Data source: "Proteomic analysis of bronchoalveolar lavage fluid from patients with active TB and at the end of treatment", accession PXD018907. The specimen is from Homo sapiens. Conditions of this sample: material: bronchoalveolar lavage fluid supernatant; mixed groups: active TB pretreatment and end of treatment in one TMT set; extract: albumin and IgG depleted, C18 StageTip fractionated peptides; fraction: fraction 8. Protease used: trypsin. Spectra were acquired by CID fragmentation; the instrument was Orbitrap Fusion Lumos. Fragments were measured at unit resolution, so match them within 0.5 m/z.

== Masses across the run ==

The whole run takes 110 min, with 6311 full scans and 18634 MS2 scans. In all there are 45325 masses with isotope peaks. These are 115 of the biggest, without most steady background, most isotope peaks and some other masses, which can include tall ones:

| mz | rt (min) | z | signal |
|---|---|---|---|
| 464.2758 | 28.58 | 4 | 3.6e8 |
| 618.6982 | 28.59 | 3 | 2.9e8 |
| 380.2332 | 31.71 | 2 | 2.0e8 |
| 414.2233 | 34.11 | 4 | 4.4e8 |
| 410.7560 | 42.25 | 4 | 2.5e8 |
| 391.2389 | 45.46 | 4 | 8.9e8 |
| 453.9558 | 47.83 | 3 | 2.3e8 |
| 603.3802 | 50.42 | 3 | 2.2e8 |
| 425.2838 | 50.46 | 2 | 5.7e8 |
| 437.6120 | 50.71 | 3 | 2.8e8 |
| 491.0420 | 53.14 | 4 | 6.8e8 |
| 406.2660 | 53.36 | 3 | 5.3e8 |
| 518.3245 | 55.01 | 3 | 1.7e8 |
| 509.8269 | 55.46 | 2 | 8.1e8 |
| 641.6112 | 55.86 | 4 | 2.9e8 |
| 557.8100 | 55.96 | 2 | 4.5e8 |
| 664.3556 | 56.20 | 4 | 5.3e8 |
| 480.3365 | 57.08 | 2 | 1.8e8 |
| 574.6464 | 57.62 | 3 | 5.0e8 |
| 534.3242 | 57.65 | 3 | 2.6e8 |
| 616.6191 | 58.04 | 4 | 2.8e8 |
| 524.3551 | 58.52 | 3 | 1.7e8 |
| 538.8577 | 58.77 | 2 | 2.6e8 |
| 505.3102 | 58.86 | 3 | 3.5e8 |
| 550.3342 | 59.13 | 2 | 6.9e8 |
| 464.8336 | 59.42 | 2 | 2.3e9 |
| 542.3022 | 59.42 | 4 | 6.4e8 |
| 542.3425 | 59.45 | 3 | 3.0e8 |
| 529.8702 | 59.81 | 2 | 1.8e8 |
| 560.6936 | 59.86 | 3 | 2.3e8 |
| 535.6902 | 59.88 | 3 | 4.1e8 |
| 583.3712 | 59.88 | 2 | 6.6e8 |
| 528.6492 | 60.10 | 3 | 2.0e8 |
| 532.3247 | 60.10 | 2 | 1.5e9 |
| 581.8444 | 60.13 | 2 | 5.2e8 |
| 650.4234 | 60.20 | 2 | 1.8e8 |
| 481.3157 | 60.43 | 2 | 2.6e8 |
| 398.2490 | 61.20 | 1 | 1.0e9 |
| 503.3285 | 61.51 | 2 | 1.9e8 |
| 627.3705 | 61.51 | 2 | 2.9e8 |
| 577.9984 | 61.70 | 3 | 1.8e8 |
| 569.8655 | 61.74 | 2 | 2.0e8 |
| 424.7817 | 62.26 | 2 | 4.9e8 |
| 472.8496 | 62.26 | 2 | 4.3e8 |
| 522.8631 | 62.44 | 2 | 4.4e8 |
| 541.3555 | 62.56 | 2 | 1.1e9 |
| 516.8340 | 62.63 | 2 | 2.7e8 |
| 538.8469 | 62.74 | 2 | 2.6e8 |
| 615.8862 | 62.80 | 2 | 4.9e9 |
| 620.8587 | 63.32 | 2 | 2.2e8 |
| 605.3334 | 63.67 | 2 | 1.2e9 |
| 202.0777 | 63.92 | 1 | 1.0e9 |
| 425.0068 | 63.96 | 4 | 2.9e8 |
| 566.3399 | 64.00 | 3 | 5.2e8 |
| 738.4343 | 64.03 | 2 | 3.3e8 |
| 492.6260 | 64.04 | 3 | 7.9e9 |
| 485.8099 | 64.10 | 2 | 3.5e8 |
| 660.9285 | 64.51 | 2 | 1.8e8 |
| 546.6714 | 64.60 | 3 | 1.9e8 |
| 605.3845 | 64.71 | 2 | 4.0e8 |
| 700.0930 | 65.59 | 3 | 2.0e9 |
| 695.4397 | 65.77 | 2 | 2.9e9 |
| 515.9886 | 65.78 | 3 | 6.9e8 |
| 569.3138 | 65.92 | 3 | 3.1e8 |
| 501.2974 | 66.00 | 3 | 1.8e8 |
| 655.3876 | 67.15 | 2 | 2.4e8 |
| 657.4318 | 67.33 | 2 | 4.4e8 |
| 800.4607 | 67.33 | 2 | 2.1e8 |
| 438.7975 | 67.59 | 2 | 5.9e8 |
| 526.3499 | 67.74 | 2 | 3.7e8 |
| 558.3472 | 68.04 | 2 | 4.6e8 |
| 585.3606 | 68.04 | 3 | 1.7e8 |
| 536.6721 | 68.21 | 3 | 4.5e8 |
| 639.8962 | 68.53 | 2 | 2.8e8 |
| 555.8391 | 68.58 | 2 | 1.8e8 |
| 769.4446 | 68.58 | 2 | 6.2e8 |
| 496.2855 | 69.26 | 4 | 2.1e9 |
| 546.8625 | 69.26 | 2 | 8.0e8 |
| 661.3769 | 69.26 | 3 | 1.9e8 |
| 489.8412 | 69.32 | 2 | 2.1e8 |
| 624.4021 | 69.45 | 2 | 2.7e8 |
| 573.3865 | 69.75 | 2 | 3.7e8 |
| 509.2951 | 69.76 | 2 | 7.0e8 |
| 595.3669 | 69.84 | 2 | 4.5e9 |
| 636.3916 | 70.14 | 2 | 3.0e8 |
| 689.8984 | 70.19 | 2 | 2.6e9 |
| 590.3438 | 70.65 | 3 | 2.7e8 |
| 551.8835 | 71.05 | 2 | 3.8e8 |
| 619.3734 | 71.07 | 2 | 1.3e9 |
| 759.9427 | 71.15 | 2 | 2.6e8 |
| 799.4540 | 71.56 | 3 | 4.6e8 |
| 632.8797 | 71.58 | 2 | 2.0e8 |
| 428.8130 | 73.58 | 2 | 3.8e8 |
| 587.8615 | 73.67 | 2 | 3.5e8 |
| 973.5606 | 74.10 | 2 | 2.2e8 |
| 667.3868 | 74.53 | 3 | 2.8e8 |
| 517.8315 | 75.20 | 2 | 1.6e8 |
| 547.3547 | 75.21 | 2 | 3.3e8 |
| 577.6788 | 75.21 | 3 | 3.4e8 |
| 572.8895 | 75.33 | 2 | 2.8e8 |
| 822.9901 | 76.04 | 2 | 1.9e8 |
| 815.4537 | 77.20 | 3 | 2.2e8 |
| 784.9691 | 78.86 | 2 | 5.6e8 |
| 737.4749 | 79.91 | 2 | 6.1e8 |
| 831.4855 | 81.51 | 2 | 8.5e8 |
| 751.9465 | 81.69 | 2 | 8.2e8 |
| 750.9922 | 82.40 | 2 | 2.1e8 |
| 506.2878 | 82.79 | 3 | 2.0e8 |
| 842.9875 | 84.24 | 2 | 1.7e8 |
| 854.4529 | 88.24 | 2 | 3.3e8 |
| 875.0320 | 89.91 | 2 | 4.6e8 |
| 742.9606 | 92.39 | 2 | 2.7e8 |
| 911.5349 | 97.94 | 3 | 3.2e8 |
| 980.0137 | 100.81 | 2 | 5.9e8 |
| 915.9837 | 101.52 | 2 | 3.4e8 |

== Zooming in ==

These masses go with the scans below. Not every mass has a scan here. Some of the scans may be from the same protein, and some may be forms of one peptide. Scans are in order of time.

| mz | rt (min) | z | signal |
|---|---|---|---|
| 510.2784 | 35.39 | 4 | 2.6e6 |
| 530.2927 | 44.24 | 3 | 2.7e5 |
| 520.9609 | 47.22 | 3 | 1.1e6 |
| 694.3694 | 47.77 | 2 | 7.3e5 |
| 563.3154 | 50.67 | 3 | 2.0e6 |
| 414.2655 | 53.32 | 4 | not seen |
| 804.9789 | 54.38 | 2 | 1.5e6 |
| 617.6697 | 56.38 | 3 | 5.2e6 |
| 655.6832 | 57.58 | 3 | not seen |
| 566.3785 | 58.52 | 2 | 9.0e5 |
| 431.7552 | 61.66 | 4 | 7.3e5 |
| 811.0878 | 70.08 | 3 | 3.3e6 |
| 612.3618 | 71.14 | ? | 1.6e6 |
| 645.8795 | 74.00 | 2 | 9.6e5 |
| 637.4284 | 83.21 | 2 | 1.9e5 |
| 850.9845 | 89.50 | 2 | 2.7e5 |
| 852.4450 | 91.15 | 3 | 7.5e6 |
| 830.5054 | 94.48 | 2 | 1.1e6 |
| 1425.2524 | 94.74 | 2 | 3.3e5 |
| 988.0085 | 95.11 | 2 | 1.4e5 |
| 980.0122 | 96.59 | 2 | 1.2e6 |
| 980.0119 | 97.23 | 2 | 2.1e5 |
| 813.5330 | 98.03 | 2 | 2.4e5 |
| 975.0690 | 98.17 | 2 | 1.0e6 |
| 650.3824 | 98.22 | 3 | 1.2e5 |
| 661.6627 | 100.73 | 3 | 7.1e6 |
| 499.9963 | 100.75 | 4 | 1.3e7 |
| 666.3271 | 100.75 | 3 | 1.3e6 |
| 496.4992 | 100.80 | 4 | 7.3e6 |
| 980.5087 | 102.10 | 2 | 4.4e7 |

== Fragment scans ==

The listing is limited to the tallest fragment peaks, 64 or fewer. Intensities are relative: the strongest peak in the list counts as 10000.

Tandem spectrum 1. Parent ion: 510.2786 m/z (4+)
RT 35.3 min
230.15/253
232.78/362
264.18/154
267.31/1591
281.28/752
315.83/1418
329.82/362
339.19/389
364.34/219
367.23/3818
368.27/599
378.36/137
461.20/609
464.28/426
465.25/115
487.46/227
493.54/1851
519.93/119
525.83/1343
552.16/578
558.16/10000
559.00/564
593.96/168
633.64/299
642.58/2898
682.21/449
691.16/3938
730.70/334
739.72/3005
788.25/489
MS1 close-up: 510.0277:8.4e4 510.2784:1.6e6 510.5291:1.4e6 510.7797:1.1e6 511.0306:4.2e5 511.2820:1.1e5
Interpretation: [TMT6plex]-HPPPPPFQNQQRP[Oxidation]PR
Chance of being right: 0.35
Runners-up: [TMT6plex]-HPPPPPFQNQQRPP[Oxidation]R - 0.35
Annotated peaks, assuming the first:
mz,ion
232.78,b2 2+
281.28,b3 2+
329.82,b4 2+
339.19,a1
367.23,b1
464.28,b2
465.25,b2 isotope
493.54,y12 3+
525.83,y13 3+
558.16,y14 3+
642.58,y10 2+
691.16,y11 2+
739.72,y12 2+
788.25,y13 2+

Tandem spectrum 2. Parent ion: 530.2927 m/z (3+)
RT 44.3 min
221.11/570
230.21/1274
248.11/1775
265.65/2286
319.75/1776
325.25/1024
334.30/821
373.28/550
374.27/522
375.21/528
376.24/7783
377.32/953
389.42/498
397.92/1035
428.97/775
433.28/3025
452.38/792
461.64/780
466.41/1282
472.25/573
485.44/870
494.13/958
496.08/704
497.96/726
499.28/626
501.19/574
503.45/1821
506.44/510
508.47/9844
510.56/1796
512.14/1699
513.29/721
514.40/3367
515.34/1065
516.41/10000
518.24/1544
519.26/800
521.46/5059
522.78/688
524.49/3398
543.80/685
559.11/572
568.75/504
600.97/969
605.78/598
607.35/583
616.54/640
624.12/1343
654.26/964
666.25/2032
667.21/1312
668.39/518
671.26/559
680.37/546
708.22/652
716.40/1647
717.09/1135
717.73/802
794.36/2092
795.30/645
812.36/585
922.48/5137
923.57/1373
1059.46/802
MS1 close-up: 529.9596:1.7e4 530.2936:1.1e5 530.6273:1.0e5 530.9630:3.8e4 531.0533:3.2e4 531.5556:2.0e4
Interpretation: [TMT6plex]-SWYQQHPGK[TMT6plex]
Chance of being right: 0.99
Annotated peaks:
mz,ion
334.30,y4 2+
376.24,y1
377.32,y1 isotope
397.92,b4 2+
433.28,y2
503.45,b2
521.46,b6-H2O 2+
524.49,parent-H2O 3+
543.80,y7 2+
607.35,b8 2+
666.25,b3
794.36,b4
922.48,b5
1059.46,b6

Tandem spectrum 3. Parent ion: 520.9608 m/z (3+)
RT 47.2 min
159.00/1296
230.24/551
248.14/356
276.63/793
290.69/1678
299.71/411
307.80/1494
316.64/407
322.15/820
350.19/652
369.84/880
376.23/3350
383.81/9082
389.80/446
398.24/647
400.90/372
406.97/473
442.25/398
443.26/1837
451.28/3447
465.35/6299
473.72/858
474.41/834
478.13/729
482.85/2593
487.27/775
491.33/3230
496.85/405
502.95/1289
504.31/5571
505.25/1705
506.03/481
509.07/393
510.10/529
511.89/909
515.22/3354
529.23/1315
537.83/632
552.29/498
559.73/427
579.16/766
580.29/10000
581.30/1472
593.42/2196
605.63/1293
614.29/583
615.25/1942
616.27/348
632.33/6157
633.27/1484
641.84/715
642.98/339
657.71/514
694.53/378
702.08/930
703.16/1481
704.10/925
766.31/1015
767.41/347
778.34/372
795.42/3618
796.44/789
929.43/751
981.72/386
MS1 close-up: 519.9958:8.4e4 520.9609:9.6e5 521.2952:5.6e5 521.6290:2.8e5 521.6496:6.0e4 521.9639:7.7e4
Interpretation: [TMT6plex]-NVHWYQQK[TMT6plex]
Chance of being right: 0.99
Annotated peaks:
mz,ion
159.00,immonium W
290.69,b3 2+
316.64,y3 2+
376.23,y1
383.81,b4 2+
398.24,y4 2+
443.26,b2
465.35,b5 2+
487.27,y2-NH3
491.33,y5 2+
504.31,y2
505.25,y2 isotope
515.22,parent-H2O 3+
529.23,b6 2+
552.29,a3
559.73,y6 2+
580.29,b3
581.30,b3 isotope
593.42,b7 2+
615.25,y3-NH3
616.27,y3-NH3 isotope
632.33,y3
633.27,y3 isotope
766.31,b4
767.41,b4 isotope
795.42,y4
796.44,y4 isotope
929.43,b5

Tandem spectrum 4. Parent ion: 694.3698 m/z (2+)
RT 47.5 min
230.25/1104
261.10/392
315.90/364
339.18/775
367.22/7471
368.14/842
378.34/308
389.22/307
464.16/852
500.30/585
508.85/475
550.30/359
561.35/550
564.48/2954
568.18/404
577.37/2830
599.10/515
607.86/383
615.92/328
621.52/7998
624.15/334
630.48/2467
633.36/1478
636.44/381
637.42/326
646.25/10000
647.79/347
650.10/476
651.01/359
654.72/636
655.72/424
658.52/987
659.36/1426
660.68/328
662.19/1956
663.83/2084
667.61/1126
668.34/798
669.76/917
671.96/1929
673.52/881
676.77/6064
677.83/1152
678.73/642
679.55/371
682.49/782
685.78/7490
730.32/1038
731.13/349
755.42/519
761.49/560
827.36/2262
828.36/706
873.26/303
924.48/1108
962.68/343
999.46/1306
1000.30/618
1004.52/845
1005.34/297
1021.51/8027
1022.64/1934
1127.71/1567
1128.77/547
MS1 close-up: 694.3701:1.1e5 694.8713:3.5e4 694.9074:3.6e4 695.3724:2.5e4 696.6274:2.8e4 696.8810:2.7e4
Interpretation: [TMT6plex]-HPPPPPFQNQ
Chance of being right: 0.99
Annotated peaks:
mz,ion
261.10,y2
339.18,a1
367.22,b1
368.14,b1 isotope
389.22,y3
464.16,b2
561.35,b3
564.48,b8 2+
621.52,b9 2+
630.48,a4
633.36,y5
658.52,b4
685.78,parent-H2O 2+
730.32,y6
731.13,y6 isotope
755.42,b5
827.36,y7
828.36,y7 isotope
924.48,y8
999.46,b7
1000.30,b7 isotope
1004.52,y9-NH3
1005.34,y9-NH3 isotope
1021.51,y9
1022.64,y9 isotope
1127.71,b8
1128.77,b8 isotope

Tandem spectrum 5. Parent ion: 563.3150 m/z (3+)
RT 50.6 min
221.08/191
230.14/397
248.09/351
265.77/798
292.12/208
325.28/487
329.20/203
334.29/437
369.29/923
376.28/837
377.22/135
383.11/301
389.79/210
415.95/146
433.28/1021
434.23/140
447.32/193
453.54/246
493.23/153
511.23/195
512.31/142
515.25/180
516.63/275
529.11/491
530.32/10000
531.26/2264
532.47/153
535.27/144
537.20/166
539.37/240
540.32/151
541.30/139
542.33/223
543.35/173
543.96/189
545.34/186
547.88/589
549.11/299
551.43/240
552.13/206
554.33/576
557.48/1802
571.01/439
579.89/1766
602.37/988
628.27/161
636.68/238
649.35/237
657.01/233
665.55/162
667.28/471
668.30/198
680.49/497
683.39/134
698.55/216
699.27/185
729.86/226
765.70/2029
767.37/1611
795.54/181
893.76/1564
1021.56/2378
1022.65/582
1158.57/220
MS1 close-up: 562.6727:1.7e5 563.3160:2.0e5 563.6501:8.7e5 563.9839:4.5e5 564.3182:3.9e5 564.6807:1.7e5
Compared with scan 2, the neutral mass is about 99.07 Da heavier. Shared peaks include that scan's y1, y2 and y4 2+. Moved by the same mass, divided by the ion's charge: scan 2's b2 to 602.37 (b3 here), b5 to 1021.56 (b6 here), b6 to 1158.57 (b7 here), b8 2+ to 657.01 (b9 2+ here).
Interpretation: [TMT6plex]-VSWYQQHPGK[TMT6plex]
Chance of being right: 0.99
Annotated peaks:
mz,ion
329.20,b1
334.29,y4 2+
376.28,y1
377.22,y1 isotope
433.28,y2
434.23,y2 isotope
530.32,y3
531.26,y3 isotope
557.48,parent-H2O 3+
579.89,b7 2+
602.37,b3
649.35,y4-H2O
657.01,b9 2+
667.28,y4
668.30,y4 isotope
680.49,y9 2+
1021.56,b6
1022.65,b6 isotope
1158.57,b7

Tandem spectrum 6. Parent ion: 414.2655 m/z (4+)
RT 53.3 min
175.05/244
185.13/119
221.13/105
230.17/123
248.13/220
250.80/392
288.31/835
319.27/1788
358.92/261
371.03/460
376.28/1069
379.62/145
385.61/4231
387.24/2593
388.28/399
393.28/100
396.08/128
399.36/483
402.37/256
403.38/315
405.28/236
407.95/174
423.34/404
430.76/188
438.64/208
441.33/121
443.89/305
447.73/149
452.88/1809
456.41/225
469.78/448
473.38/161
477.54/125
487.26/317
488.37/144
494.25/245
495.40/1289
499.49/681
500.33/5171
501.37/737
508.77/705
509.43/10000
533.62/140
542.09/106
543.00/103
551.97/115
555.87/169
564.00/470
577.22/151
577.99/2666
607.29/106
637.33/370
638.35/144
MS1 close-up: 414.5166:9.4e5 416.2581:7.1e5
Interpretation: [TMT6plex]-K[TMT6plex]ESTLHLVLR
Chance of being right: 0.99
Annotated peaks:
mz,ion
175.05,y1
288.31,y2
319.27,y5 2+
385.61,b6 3+
387.24,y3
388.28,y3 isotope
452.88,b4 2+
469.78,y8 2+
500.33,y4
501.37,y4 isotope
509.43,b5 2+
577.99,b6 2+
637.33,y5
638.35,y5 isotope

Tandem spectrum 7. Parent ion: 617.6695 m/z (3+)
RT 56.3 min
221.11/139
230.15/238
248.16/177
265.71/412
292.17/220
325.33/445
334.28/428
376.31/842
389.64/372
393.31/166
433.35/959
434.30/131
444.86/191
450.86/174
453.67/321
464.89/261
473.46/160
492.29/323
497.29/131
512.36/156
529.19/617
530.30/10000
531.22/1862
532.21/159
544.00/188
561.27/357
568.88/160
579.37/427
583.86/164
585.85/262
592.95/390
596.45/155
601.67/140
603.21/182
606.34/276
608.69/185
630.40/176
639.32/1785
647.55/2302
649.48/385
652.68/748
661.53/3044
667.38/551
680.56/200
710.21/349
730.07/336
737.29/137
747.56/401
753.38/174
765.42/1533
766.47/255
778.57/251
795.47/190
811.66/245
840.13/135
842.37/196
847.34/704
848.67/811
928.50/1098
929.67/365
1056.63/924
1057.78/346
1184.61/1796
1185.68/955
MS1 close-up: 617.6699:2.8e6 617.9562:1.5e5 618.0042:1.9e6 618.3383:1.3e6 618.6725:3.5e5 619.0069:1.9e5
Against scan 5, this peptide measures about 163.06 Da heavier. Recurring here: scan 5's y1, y2, y3, y4, y4 2+ and y9 2+. Shifted by that mass, divided by the ion's charge: that scan's b1 to 492.29 (b2 here), b3 to 765.42 (b4 here), b6 to 1184.61 (b7 here), b7 2+ to 661.53 (b8 2+ here).
Interpretation: [TMT6plex]-YVSWYQQHPGK[TMT6plex]
Chance of being right: 0.99
Annotated peaks:
mz,ion
265.71,y3 2+
334.28,y4 2+
376.31,y1
433.35,y2
434.30,y2 isotope
464.89,b5 2+
492.29,b2
530.30,y3
531.22,y3 isotope
561.27,b3-H2O
579.37,b3
592.95,b7 2+
649.48,y4-H2O
661.53,b8 2+
667.38,y4
680.56,y9 2+
765.42,b4
766.47,b4 isotope
795.47,y5
928.50,b5
929.67,b5 isotope
1056.63,b6
1057.78,b6 isotope
1184.61,b7
1185.68,b7 isotope

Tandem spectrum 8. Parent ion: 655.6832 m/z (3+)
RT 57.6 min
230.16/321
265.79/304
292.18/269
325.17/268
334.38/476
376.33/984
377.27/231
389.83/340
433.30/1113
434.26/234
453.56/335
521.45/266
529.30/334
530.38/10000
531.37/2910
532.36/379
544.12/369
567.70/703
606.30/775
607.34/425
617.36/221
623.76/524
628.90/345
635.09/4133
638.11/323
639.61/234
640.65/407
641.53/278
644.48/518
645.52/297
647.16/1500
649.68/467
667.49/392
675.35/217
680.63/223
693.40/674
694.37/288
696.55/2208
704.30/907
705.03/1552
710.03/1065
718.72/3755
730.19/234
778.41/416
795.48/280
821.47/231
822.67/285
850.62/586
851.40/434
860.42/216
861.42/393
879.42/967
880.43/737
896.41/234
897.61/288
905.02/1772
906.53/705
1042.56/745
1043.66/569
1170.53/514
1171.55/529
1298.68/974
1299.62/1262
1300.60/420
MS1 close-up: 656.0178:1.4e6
Against scan 7, the neutral mass is about 114.04 Da heavier. Shared peaks include that scan's y1, y2, y3, y3 2+, y4, y4 2+ and y9 2+. Shifted by that mass: that scan's b2 to 606.30 (b3 here), b3 to 693.40 (b4 here), b4 to 879.42 (b5 here), b5 to 1042.56 (b6 here), b6 to 1170.53 (b7 here).
Interpretation: [TMT6plex]-NYVSWYQQHPGK[TMT6plex]
Chance of being right: 0.99
Annotated peaks:
mz,ion
265.79,y3 2+
334.38,y4 2+
376.33,y1
377.27,y1 isotope
433.30,y2
434.26,y2 isotope
530.38,y3
531.37,y3 isotope
606.30,b3
667.49,y4
675.35,b4-H2O
680.63,y9 2+
693.40,b4
694.37,b4 isotope
718.72,b9 2+
879.42,b5
906.53,y6-NH3
1042.56,b6
1043.66,b6 isotope
1170.53,b7
1298.68,b8

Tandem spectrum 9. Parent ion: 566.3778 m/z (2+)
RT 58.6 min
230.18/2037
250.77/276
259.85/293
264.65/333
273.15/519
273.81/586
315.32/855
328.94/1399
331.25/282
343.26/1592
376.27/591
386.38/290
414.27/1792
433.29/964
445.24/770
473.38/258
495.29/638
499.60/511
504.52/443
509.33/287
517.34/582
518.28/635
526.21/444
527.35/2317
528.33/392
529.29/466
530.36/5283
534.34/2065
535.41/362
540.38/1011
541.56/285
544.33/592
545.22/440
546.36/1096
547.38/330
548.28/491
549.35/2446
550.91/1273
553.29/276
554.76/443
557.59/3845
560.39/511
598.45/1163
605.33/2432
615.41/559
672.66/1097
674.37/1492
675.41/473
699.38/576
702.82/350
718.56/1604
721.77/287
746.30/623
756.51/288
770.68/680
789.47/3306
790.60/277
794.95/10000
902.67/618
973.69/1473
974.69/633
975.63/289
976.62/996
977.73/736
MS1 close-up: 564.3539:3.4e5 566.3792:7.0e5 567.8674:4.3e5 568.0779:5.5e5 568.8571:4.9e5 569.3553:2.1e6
Interpretation: [TMT6plex]-IAIATGK[TMT6plex]
Chance of being right: 0.99
Annotated peaks:
mz,ion
315.32,a1
343.26,b1
376.27,y1
414.27,b2
433.29,y2
509.33,b3-H2O
517.34,y3-NH3
527.35,b3
528.33,b3 isotope
534.34,y3
535.41,y3 isotope
557.59,parent-H2O 2+
598.45,b4
605.33,y4
699.38,b5
718.56,y5
756.51,b6
789.47,y6
790.60,y6 isotope

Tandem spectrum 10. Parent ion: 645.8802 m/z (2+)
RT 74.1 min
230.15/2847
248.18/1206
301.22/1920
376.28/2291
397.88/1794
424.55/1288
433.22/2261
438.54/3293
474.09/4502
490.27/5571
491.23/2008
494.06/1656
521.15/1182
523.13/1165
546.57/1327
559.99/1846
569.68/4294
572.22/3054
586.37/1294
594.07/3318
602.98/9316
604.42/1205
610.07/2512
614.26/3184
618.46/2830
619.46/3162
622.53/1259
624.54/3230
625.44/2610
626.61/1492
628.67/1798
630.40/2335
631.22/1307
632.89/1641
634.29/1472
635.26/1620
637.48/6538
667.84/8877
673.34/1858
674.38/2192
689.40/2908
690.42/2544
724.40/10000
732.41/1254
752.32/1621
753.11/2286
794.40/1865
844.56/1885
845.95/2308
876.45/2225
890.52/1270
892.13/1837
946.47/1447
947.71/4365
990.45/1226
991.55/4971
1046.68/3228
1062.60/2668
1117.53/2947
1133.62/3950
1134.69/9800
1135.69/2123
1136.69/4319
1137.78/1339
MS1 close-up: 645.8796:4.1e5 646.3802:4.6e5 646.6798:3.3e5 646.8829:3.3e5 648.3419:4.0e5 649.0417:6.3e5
Interpretation: unknown

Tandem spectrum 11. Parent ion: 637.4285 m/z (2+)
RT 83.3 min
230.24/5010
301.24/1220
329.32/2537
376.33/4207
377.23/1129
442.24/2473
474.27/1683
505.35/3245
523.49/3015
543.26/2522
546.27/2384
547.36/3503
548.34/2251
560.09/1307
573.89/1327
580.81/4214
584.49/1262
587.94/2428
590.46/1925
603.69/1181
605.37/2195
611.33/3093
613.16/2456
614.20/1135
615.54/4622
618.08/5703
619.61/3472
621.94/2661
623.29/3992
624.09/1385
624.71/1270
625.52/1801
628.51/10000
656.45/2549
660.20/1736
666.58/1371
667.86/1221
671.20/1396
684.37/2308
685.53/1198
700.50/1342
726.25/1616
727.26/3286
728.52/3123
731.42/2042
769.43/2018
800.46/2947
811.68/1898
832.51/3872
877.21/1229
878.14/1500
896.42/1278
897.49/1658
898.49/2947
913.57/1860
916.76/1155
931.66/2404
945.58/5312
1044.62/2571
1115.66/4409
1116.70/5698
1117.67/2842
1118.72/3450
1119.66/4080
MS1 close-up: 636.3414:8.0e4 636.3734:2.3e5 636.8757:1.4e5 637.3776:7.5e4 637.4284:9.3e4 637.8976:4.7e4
Interpretation: [TMT6plex]-VLTLIEK[TMT6plex]
Chance of being right: 0.95
Annotated peaks:
mz,ion
301.24,a1
329.32,b1
376.33,y1
377.23,y1 isotope
442.24,b2
505.35,y2
543.26,b3
618.08,y3
628.51,parent-H2O 2+
656.45,b4
731.42,y4
769.43,b5
832.51,y5
898.49,b6
945.58,y6

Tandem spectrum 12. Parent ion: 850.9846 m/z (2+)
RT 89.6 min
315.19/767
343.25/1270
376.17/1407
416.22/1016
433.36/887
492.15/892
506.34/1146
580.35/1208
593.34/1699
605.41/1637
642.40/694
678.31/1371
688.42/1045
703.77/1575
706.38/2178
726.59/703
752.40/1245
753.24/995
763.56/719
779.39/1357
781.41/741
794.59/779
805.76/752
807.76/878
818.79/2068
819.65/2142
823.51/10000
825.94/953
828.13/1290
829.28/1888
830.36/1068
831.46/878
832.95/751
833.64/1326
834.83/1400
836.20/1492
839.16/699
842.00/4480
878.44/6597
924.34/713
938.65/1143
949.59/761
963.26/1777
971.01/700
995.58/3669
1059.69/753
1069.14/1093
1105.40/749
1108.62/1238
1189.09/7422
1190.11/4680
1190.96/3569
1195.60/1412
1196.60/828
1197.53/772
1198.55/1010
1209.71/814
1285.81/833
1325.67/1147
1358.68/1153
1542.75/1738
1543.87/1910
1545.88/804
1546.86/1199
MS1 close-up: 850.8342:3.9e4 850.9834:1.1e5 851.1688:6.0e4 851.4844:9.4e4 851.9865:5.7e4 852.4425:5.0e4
Interpretation: [TMT6plex]-FDFLVATSQSK[TMT6plex]
Chance of being right: 0.70
Runners-up: [TMT6plex]-FDFLAVTSQSK[TMT6plex] - 0.20
Annotated peaks, assuming the first:
mz,ion
376.17,y1
492.15,b2
605.41,y9 2+
678.31,y4
752.40,b4
779.39,y5
842.00,parent-H2O 2+
949.59,y7
1209.71,y9
1325.67,b10

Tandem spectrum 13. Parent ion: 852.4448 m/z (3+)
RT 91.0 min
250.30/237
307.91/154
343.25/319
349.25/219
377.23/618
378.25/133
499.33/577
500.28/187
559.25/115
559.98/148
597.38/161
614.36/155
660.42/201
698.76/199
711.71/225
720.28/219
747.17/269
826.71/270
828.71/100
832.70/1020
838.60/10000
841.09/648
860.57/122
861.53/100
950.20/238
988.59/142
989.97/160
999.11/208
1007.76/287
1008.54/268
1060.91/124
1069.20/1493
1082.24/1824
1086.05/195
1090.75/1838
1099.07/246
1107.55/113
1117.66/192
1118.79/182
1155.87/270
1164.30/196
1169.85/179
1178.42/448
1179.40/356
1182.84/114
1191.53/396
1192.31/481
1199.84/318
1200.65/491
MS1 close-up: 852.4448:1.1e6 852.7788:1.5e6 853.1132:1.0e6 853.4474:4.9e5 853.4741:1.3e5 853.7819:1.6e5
Interpretation: [TMT6plex]-FPSVSLQEASSFFQ[Deamidated]RDRPAR
Chance of being right: 0.80
Annotated peaks:
mz,ion
250.30,y4 2+
343.25,y3
349.25,a1
377.23,b1
378.25,b1 isotope
499.33,y4
500.28,y4 isotope
660.42,b4
832.70,a6
1155.87,b18 2+

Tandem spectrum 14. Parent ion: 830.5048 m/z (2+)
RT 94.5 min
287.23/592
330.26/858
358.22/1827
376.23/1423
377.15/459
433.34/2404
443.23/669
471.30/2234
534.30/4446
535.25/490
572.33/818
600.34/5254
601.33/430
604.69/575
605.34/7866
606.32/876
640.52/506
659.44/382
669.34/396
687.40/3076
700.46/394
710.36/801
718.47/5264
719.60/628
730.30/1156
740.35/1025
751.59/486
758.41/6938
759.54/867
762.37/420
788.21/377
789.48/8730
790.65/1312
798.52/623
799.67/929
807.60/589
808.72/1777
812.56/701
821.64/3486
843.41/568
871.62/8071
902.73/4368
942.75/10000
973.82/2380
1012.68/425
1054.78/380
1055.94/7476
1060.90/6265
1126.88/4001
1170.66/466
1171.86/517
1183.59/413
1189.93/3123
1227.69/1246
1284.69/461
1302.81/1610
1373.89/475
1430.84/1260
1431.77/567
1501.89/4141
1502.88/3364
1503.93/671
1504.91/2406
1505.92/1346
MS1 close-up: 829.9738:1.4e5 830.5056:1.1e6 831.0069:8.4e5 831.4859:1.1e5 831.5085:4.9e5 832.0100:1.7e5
Compared with scan 9, this peptide measures about 528.25 Da heavier. Recurring here: scan 9's y1, y2, y3, y4, y5 and y6. Moved by the same mass: that scan's b1 to 871.62 (b7 here), b2 to 942.75 (b8 here), b4 to 1126.88 (b10 here), b5 to 1227.69 (b11 here).
Interpretation: [TMT6plex]-GALESAIAIATGK[TMT6plex]
Chance of being right: 0.99
Annotated peaks:
mz,ion
287.23,b1
330.26,a2
358.22,b2
376.23,y1
377.15,y1 isotope
433.34,y2
471.30,b3
534.30,y3
535.25,y3 isotope
572.33,a4
600.34,b4
601.33,b4 isotope
605.34,y4
606.32,y4 isotope
659.44,a5
669.34,b5-H2O
687.40,b5
700.46,y5-H2O
718.47,y5
719.60,y5 isotope
740.35,b6-H2O
758.41,b6
759.54,b6 isotope
789.48,y6
790.65,y6 isotope
821.64,parent-H2O 2+
871.62,b7
902.73,y7
942.75,b8
973.82,y8
1060.90,y9
1126.88,b10
1171.86,y10-H2O
1189.93,y10
1227.69,b11
1302.81,y11
1373.89,y12

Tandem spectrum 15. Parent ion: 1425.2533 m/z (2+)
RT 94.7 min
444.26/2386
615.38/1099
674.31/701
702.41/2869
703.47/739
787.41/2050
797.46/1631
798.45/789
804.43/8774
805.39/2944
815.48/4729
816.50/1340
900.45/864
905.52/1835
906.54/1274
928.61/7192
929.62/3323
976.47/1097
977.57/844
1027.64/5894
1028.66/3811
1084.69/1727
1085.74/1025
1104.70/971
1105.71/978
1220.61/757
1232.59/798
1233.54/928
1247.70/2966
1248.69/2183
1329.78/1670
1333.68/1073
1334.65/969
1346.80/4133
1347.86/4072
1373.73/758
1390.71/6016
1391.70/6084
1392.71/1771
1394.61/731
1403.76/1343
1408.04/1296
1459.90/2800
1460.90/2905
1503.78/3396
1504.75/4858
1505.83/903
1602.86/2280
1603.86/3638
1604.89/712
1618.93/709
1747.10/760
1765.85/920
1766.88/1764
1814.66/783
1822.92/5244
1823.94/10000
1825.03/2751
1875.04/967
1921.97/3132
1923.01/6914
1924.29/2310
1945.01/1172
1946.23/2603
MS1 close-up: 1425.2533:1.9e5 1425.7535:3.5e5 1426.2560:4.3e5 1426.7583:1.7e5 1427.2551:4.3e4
Interpretation: [TMT6plex]-VDGNSLIVGYVIGTQQATPGPAYSGR
Chance of being right: 0.99
Annotated peaks:
mz,ion
444.26,b2
615.38,b4
674.31,a5
702.41,b5
703.47,b5 isotope
787.41,y8-NH3 or a6
797.46,b6-H2O
804.43,y8
805.39,y8 isotope
815.48,b6
816.50,b6 isotope
905.52,y9
906.54,y9 isotope
928.61,b7
929.62,b7 isotope
976.47,y10
977.57,y10 isotope
1027.64,b8
1028.66,b8 isotope
1084.69,b9
1085.74,b9 isotope
1104.70,y11
1232.59,y12
1247.70,b10
1248.69,b10 isotope
1329.78,b11-NH3
1333.68,y13
1334.65,y13 isotope
1346.80,b11
1347.86,b11 isotope
1373.73,y14-NH3
1390.71,y14
1391.70,y14 isotope
1459.90,b12
1460.90,b12 isotope
1503.78,y15
1602.86,y16
1765.85,y17
1822.92,y18
1921.97,y19
1945.01,b17

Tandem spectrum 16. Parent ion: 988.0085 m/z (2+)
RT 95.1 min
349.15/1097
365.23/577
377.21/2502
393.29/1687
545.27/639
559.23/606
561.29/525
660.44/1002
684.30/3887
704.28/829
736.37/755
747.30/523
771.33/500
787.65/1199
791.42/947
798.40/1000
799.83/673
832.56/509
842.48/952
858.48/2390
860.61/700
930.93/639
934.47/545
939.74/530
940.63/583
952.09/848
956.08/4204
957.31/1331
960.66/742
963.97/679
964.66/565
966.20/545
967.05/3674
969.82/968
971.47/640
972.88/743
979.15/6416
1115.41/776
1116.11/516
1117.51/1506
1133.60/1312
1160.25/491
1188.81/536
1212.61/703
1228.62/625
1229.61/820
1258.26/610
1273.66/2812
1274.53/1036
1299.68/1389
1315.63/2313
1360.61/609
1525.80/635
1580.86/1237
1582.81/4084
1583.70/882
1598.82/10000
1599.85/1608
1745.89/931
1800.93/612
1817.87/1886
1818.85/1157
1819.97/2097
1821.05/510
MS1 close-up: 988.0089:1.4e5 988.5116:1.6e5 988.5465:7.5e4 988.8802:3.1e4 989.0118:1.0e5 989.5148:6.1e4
Interpretation: no peptide assigned

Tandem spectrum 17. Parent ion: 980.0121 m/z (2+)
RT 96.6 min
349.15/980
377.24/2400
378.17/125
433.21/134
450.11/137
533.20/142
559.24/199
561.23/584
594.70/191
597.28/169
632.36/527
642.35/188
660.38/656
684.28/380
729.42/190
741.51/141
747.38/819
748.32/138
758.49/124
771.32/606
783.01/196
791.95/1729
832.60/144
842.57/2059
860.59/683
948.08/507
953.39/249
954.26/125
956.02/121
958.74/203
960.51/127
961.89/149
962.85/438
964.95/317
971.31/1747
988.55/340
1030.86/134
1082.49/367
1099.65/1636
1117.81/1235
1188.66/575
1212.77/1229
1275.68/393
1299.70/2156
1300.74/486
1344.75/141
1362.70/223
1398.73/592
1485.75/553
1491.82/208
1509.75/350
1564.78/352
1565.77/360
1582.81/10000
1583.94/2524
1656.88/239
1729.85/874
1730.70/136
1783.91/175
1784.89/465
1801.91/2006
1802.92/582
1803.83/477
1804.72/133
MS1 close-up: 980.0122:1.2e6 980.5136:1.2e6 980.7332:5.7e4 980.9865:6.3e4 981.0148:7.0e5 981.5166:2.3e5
Interpretation: [TMT6plex]-FPSVSLQEASSFFQR
Chance of being right: 0.99
Annotated peaks:
mz,ion
349.15,a1
377.24,b1
378.17,b1 isotope
561.23,b3
632.36,a4
660.38,b4
684.28,y5
747.38,b5
748.32,b5 isotope
771.32,y6
791.95,y14 2+
842.57,y7 or b6-H2O
860.59,b6
953.39,y8-H2O
954.26,y8-H2O isotope
988.55,b7
1082.49,y9-NH3
1099.65,y9 or b8-H2O
1117.81,b8
1188.66,b9
1212.77,y10
1275.68,b10
1299.70,y11
1300.74,y11 isotope
1344.75,b11-H2O
1362.70,b11
1398.73,y12
1485.75,y13
1491.82,b12-H2O
1509.75,b12
1564.78,y14-H2O
1582.81,y14
1583.94,y14 isotope
1656.88,b13
1784.89,b14

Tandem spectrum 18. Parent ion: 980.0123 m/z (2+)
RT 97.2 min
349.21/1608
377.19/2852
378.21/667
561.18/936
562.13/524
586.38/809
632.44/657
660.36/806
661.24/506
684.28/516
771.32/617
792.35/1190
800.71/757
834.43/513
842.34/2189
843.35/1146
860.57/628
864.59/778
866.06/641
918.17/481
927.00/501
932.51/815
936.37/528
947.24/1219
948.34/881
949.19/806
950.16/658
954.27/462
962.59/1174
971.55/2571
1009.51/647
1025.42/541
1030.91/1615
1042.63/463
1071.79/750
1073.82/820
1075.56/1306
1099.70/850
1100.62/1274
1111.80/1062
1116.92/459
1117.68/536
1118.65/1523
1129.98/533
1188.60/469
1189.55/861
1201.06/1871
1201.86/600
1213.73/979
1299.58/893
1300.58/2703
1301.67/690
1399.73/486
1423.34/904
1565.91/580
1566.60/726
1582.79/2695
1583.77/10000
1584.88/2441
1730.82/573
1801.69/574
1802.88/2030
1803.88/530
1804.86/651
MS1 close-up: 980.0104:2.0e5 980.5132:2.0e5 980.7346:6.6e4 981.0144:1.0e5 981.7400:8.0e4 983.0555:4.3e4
The same precursor as scan 17. Recurring here: that scan's b6, b8, b9, y5, y6, y11, y14 and y14 2+.
Interpretation: [TMT6plex]-FPSVSLQEASSFFQR
Chance of being right: 0.99
Annotated peaks:
mz,ion
349.21,a1
377.19,b1
378.21,b1 isotope
561.18,b3
632.44,a4
660.36,b4
684.28,y5
771.32,y6
792.35,y14 2+
842.34,y7
843.35,y7 isotope
860.57,b6
1100.62,b8-NH3
1117.68,b8
1188.60,b9
1299.58,y11
1582.79,y14

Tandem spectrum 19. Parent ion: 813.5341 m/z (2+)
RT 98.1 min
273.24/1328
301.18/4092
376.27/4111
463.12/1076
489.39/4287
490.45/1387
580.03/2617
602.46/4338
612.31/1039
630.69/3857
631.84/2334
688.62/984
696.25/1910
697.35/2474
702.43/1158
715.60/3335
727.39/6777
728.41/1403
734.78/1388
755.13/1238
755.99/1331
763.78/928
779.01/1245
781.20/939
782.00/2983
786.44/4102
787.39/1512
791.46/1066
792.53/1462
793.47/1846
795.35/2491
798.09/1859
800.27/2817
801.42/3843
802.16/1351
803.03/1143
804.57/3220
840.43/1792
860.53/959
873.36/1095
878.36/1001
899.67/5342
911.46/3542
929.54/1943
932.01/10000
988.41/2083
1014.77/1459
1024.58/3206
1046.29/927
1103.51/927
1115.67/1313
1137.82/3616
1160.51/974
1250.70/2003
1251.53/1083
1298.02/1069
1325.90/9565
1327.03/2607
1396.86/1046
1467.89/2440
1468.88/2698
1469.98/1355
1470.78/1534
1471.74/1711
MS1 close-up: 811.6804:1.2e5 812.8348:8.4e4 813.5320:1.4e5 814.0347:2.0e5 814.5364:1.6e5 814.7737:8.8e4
Interpretation: [TMT6plex]-APITDIAIIIK[TMT6plex]
Chance of being right: 0.99
Annotated peaks:
mz,ion
273.24,a1
301.18,b1
376.27,y1
489.39,y2
490.45,y2 isotope
602.46,y3
612.31,b4
715.60,y4
727.39,b5
728.41,b5 isotope
786.44,y5
787.39,y5 isotope
804.57,parent-H2O 2+
840.43,b6
899.67,y6
911.46,b7
1014.77,y7
1024.58,b8
1115.67,y8
1137.82,b9
1250.70,b10
1251.53,b10 isotope
1325.90,y10
1327.03,y10 isotope

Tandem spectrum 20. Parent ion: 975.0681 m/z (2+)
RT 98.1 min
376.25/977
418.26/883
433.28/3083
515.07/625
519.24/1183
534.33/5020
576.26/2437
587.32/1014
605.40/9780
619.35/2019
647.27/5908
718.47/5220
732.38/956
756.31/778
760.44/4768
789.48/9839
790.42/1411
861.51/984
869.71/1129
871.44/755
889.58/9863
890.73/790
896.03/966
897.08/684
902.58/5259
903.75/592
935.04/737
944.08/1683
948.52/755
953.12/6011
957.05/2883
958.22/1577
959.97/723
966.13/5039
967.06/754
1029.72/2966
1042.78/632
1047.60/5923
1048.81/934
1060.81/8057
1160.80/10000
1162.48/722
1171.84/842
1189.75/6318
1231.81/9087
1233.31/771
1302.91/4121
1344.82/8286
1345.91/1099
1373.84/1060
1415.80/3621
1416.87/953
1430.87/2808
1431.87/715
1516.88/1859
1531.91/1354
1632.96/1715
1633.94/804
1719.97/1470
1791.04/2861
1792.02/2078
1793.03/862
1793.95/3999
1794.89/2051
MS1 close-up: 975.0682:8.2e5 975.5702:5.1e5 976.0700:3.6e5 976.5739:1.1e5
Compared with scan 14, this peptide measures about 289.13 Da heavier. Shared peaks include that scan's y4, y5, y6, y7, y9, y10, y11 and y12. Shifted by that mass: that scan's b1 to 576.26 (b4 here), b2 to 647.27 (b5 here), b3 to 760.44 (b6 here), b4 to 889.58 (b7 here), b6 to 1047.60 (b9 here).
Interpretation: [TMT6plex]-STTGALESAIAIATGK[TMT6plex]
Chance of being right: 0.99
Annotated peaks:
mz,ion
376.25,y1
418.26,b2
433.28,y2
519.24,b3
534.33,y3
576.26,b4
587.32,y4-H2O
605.40,y4
619.35,a5
647.27,b5
718.47,y5
732.38,a6
760.44,b6
789.48,y6
790.42,y6 isotope
861.51,a7
871.44,b7-H2O
889.58,b7
890.73,b7 isotope
902.58,y7
903.75,y7 isotope
948.52,a8
966.13,parent-H2O 2+
1042.78,y9-H2O
1047.60,b9
1060.81,y9
1189.75,y10
1231.81,b11
1302.91,y11
1344.82,b12
1345.91,b12 isotope
1373.84,y12
1415.80,b13
1416.87,b13 isotope
1430.87,y13
1431.87,y13 isotope
1516.88,b14
1531.91,y14
1632.96,y15
1633.94,y15 isotope

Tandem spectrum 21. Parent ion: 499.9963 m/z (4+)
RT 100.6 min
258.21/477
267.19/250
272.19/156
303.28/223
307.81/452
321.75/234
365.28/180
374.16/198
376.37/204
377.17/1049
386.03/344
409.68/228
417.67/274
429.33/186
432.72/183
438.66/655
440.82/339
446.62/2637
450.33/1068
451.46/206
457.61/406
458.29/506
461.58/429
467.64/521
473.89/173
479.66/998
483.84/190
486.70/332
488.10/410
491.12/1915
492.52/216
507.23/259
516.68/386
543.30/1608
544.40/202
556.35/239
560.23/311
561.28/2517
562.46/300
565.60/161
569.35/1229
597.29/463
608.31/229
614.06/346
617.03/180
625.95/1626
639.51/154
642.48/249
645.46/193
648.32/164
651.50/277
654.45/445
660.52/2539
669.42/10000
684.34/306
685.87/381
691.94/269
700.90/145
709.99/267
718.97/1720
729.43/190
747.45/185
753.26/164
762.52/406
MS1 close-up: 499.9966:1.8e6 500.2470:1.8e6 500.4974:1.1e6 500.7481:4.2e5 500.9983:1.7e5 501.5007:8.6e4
Against scan 18, the neutral mass is about 37.95 Da heavier. The peaks in common include scan 18's b1, b3 and y5.
Interpretation: [TMT6plex]-FPSVSLQEASSFFQR and a calcium ion in place of two protons (+37.947 Da), position not fixed by the fragments
Chance of being right: 0.90
Annotated peaks:
mz,ion
377.17,b1
450.33,y3
451.46,y3 isotope
543.30,b3-H2O
544.40,b3-H2O isotope
561.28,b3
562.46,b3 isotope
569.35,y9 2+ or b8-H2O 2+
597.29,y4
625.95,y10 2+
669.42,y11 2+
684.34,y5
718.97,y12 2+

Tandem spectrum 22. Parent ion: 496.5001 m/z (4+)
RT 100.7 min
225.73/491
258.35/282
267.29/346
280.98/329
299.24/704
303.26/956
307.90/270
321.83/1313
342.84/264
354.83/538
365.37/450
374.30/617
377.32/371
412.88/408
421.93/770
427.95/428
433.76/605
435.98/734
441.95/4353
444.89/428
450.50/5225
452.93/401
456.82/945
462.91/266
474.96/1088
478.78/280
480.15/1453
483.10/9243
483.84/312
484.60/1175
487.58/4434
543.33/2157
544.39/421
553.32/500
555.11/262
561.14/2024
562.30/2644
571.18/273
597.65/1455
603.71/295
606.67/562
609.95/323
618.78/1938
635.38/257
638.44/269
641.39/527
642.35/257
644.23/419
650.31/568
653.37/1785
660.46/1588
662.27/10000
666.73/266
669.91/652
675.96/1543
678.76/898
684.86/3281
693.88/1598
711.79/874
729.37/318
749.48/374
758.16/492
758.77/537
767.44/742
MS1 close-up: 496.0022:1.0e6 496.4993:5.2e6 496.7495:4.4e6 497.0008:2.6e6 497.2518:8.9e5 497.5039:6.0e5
Against scan 21, this peptide measures about 13.98 Da lighter. Recurring here: that scan's b1 and y3. Moved by the same mass, divided by the ion's charge: scan 21's y10 2+ to 618.78, y11 2+ to 662.27, y12 2+ to 711.79.
Interpretation: [TMT6plex]-FPSVSLQEASSFFQR with an aluminium ion in place of three protons (+23.958 Da) (unlocalised)
Chance of being right: 0.90
Annotated peaks:
mz,ion
303.26,y2
377.32,b1
450.50,y3
543.33,b3-H2O
544.39,b3-H2O isotope
562.30,y9 2+ or b8-H2O 2+
618.78,y10 2+
653.37,y11-H2O 2+
660.46,b4
662.27,y11 2+
684.86,b11-H2O 2+
693.88,b11 2+
711.79,y12 2+

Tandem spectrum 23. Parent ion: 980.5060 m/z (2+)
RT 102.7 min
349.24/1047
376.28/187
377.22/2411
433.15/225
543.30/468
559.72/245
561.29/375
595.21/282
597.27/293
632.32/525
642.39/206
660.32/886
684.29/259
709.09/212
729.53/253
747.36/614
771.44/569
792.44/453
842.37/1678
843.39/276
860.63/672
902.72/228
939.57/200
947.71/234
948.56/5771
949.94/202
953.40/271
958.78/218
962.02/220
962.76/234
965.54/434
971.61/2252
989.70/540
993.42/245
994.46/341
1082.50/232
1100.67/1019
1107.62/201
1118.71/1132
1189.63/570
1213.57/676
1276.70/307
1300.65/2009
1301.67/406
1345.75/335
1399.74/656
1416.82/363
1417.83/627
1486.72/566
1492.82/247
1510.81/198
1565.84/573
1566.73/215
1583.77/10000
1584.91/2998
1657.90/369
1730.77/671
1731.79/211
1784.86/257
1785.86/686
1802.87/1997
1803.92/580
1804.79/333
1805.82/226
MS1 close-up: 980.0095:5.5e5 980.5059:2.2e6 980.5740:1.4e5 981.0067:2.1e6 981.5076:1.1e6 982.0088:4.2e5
Compared with scan 18, the neutral mass is about 0.99 Da heavier. Recurring here: scan 18's b1, b3, b4, b6, y5, y6, y7 and y14 2+.
Interpretation: [TMT6plex]-FPSVSLQ[Deamidated]EASSFFQR
Chance of being right: 0.99
Annotated peaks:
mz,ion
349.24,a1
377.22,b1
433.15,y3-NH3
543.30,b3-H2O
561.29,b3
597.27,y4
632.32,a4
642.39,b4-H2O
660.32,b4
684.29,y5
729.53,b5-H2O
747.36,b5
771.44,y6
792.44,y14 2+
842.37,y7
843.39,y7 isotope
860.63,b6
953.40,y8-H2O
989.70,b7
1082.50,y9-H2O
1100.67,y9 or b8-H2O
1118.71,b8
1189.63,b9
1213.57,y10
1276.70,b10
1300.65,y11
1301.67,y11 isotope
1345.75,b11-H2O
1399.74,y12
1486.72,y13
1492.82,b12-H2O
1510.81,b12
1565.84,y14-H2O
1583.77,y14
1584.91,y14 isotope
1657.90,b13
1785.86,b14

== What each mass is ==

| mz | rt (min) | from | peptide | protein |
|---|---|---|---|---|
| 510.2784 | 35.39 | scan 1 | [TMT6plex]-HPPPPPFQNQQRP[Oxidation]PR (only a guess) | PRR4, if the peptide is right |
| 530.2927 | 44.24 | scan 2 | [TMT6plex]-SWYQQHPGK[TMT6plex] | IGLV2-8 (or a close relative) |
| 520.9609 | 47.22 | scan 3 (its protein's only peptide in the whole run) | [TMT6plex]-NVHWYQQK[TMT6plex] | IGLV3-9 (rests on one peptide) |
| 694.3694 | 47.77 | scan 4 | [TMT6plex]-HPPPPPFQNQ | PRR4 |
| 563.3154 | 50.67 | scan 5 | [TMT6plex]-VSWYQQHPGK[TMT6plex] | IGLV2-8 (or a close relative) |
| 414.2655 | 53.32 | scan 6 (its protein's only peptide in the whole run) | [TMT6plex]-K[TMT6plex]ESTLHLVLR | UBA52 (or a close relative) (rests on one peptide) |
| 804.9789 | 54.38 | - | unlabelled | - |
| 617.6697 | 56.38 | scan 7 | [TMT6plex]-YVSWYQQHPGK[TMT6plex] | IGLV2-8 (or a close relative) |
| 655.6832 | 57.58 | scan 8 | [TMT6plex]-NYVSWYQQHPGK[TMT6plex] | IGLV2-8 (or a close relative) |
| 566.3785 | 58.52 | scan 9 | [TMT6plex]-IAIATGK[TMT6plex] | CTSH |
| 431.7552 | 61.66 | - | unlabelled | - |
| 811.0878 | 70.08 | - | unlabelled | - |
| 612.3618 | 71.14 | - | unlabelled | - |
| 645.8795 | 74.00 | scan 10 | unlabelled | - |
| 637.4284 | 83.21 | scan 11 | [TMT6plex]-VLTLIEK[TMT6plex] | LRP1 (or a close relative) |
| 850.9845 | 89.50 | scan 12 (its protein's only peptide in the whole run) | [TMT6plex]-FDFLVATSQSK[TMT6plex] (uncertain) | SYNRG, if the peptide is right (rests on one peptide) |
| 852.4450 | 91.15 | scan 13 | [TMT6plex]-FPSVSLQEASSFFQ[Deamidated]RDRPAR (uncertain) | PRR4, if the peptide is right |
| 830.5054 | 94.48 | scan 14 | [TMT6plex]-GALESAIAIATGK[TMT6plex] | CTSH |
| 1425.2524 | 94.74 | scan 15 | [TMT6plex]-VDGNSLIVGYVIGTQQATPGPAYSGR | CEACAM6 |
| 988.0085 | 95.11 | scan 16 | unlabelled | - |
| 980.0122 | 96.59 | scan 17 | [TMT6plex]-FPSVSLQEASSFFQR | PRR4 |
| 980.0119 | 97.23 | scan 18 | [TMT6plex]-FPSVSLQEASSFFQR | PRR4 |
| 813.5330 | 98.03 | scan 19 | [TMT6plex]-APITDIAIIIK[TMT6plex] | DENND4C |
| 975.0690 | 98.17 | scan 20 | [TMT6plex]-STTGALESAIAIATGK[TMT6plex] | CTSH |
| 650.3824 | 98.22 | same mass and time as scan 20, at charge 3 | [TMT6plex]-STTGALESAIAIATGK[TMT6plex] | CTSH |
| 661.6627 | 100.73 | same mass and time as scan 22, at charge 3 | [TMT6plex]-FPSVSLQEASSFFQR plus an aluminium ion in place of three protons (+23.958 Da), site not determined | PRR4 |
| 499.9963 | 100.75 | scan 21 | [TMT6plex]-FPSVSLQEASSFFQR and a calcium ion in place of two protons (+37.947 Da), position not fixed by the fragments | PRR4 |
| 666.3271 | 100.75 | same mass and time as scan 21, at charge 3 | [TMT6plex]-FPSVSLQEASSFFQR with a calcium ion in place of two protons (+37.947 Da) (unlocalised) | PRR4 |
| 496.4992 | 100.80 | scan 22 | [TMT6plex]-FPSVSLQEASSFFQR with an aluminium ion in place of three protons (+23.958 Da) (unlocalised) | PRR4 |
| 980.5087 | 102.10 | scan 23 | [TMT6plex]-FPSVSLQ[Deamidated]EASSFFQR | PRR4 |

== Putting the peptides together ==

- Scans 2, 5, 7 and 8: 4 peptides of Immunoglobulin lambda variable 2-8 (IGLV2-8, P01709). These scans cover residues 52-63 of its 118 residues. Each could also come from a close relative.
- Scans 4, 17, 18, 21, 22 and 23: 2 peptides of Proline-rich protein 4 (PRR4, Q16378). These scans cover residues 82-91 and 107-121 of its 134 residues. Scans 1 and 13 may belong here too.
- Scans 9, 14 and 20: 3 peptides of Pro-cathepsin H (CTSH, P09668). These scans cover residues 145-160 of its 335 residues.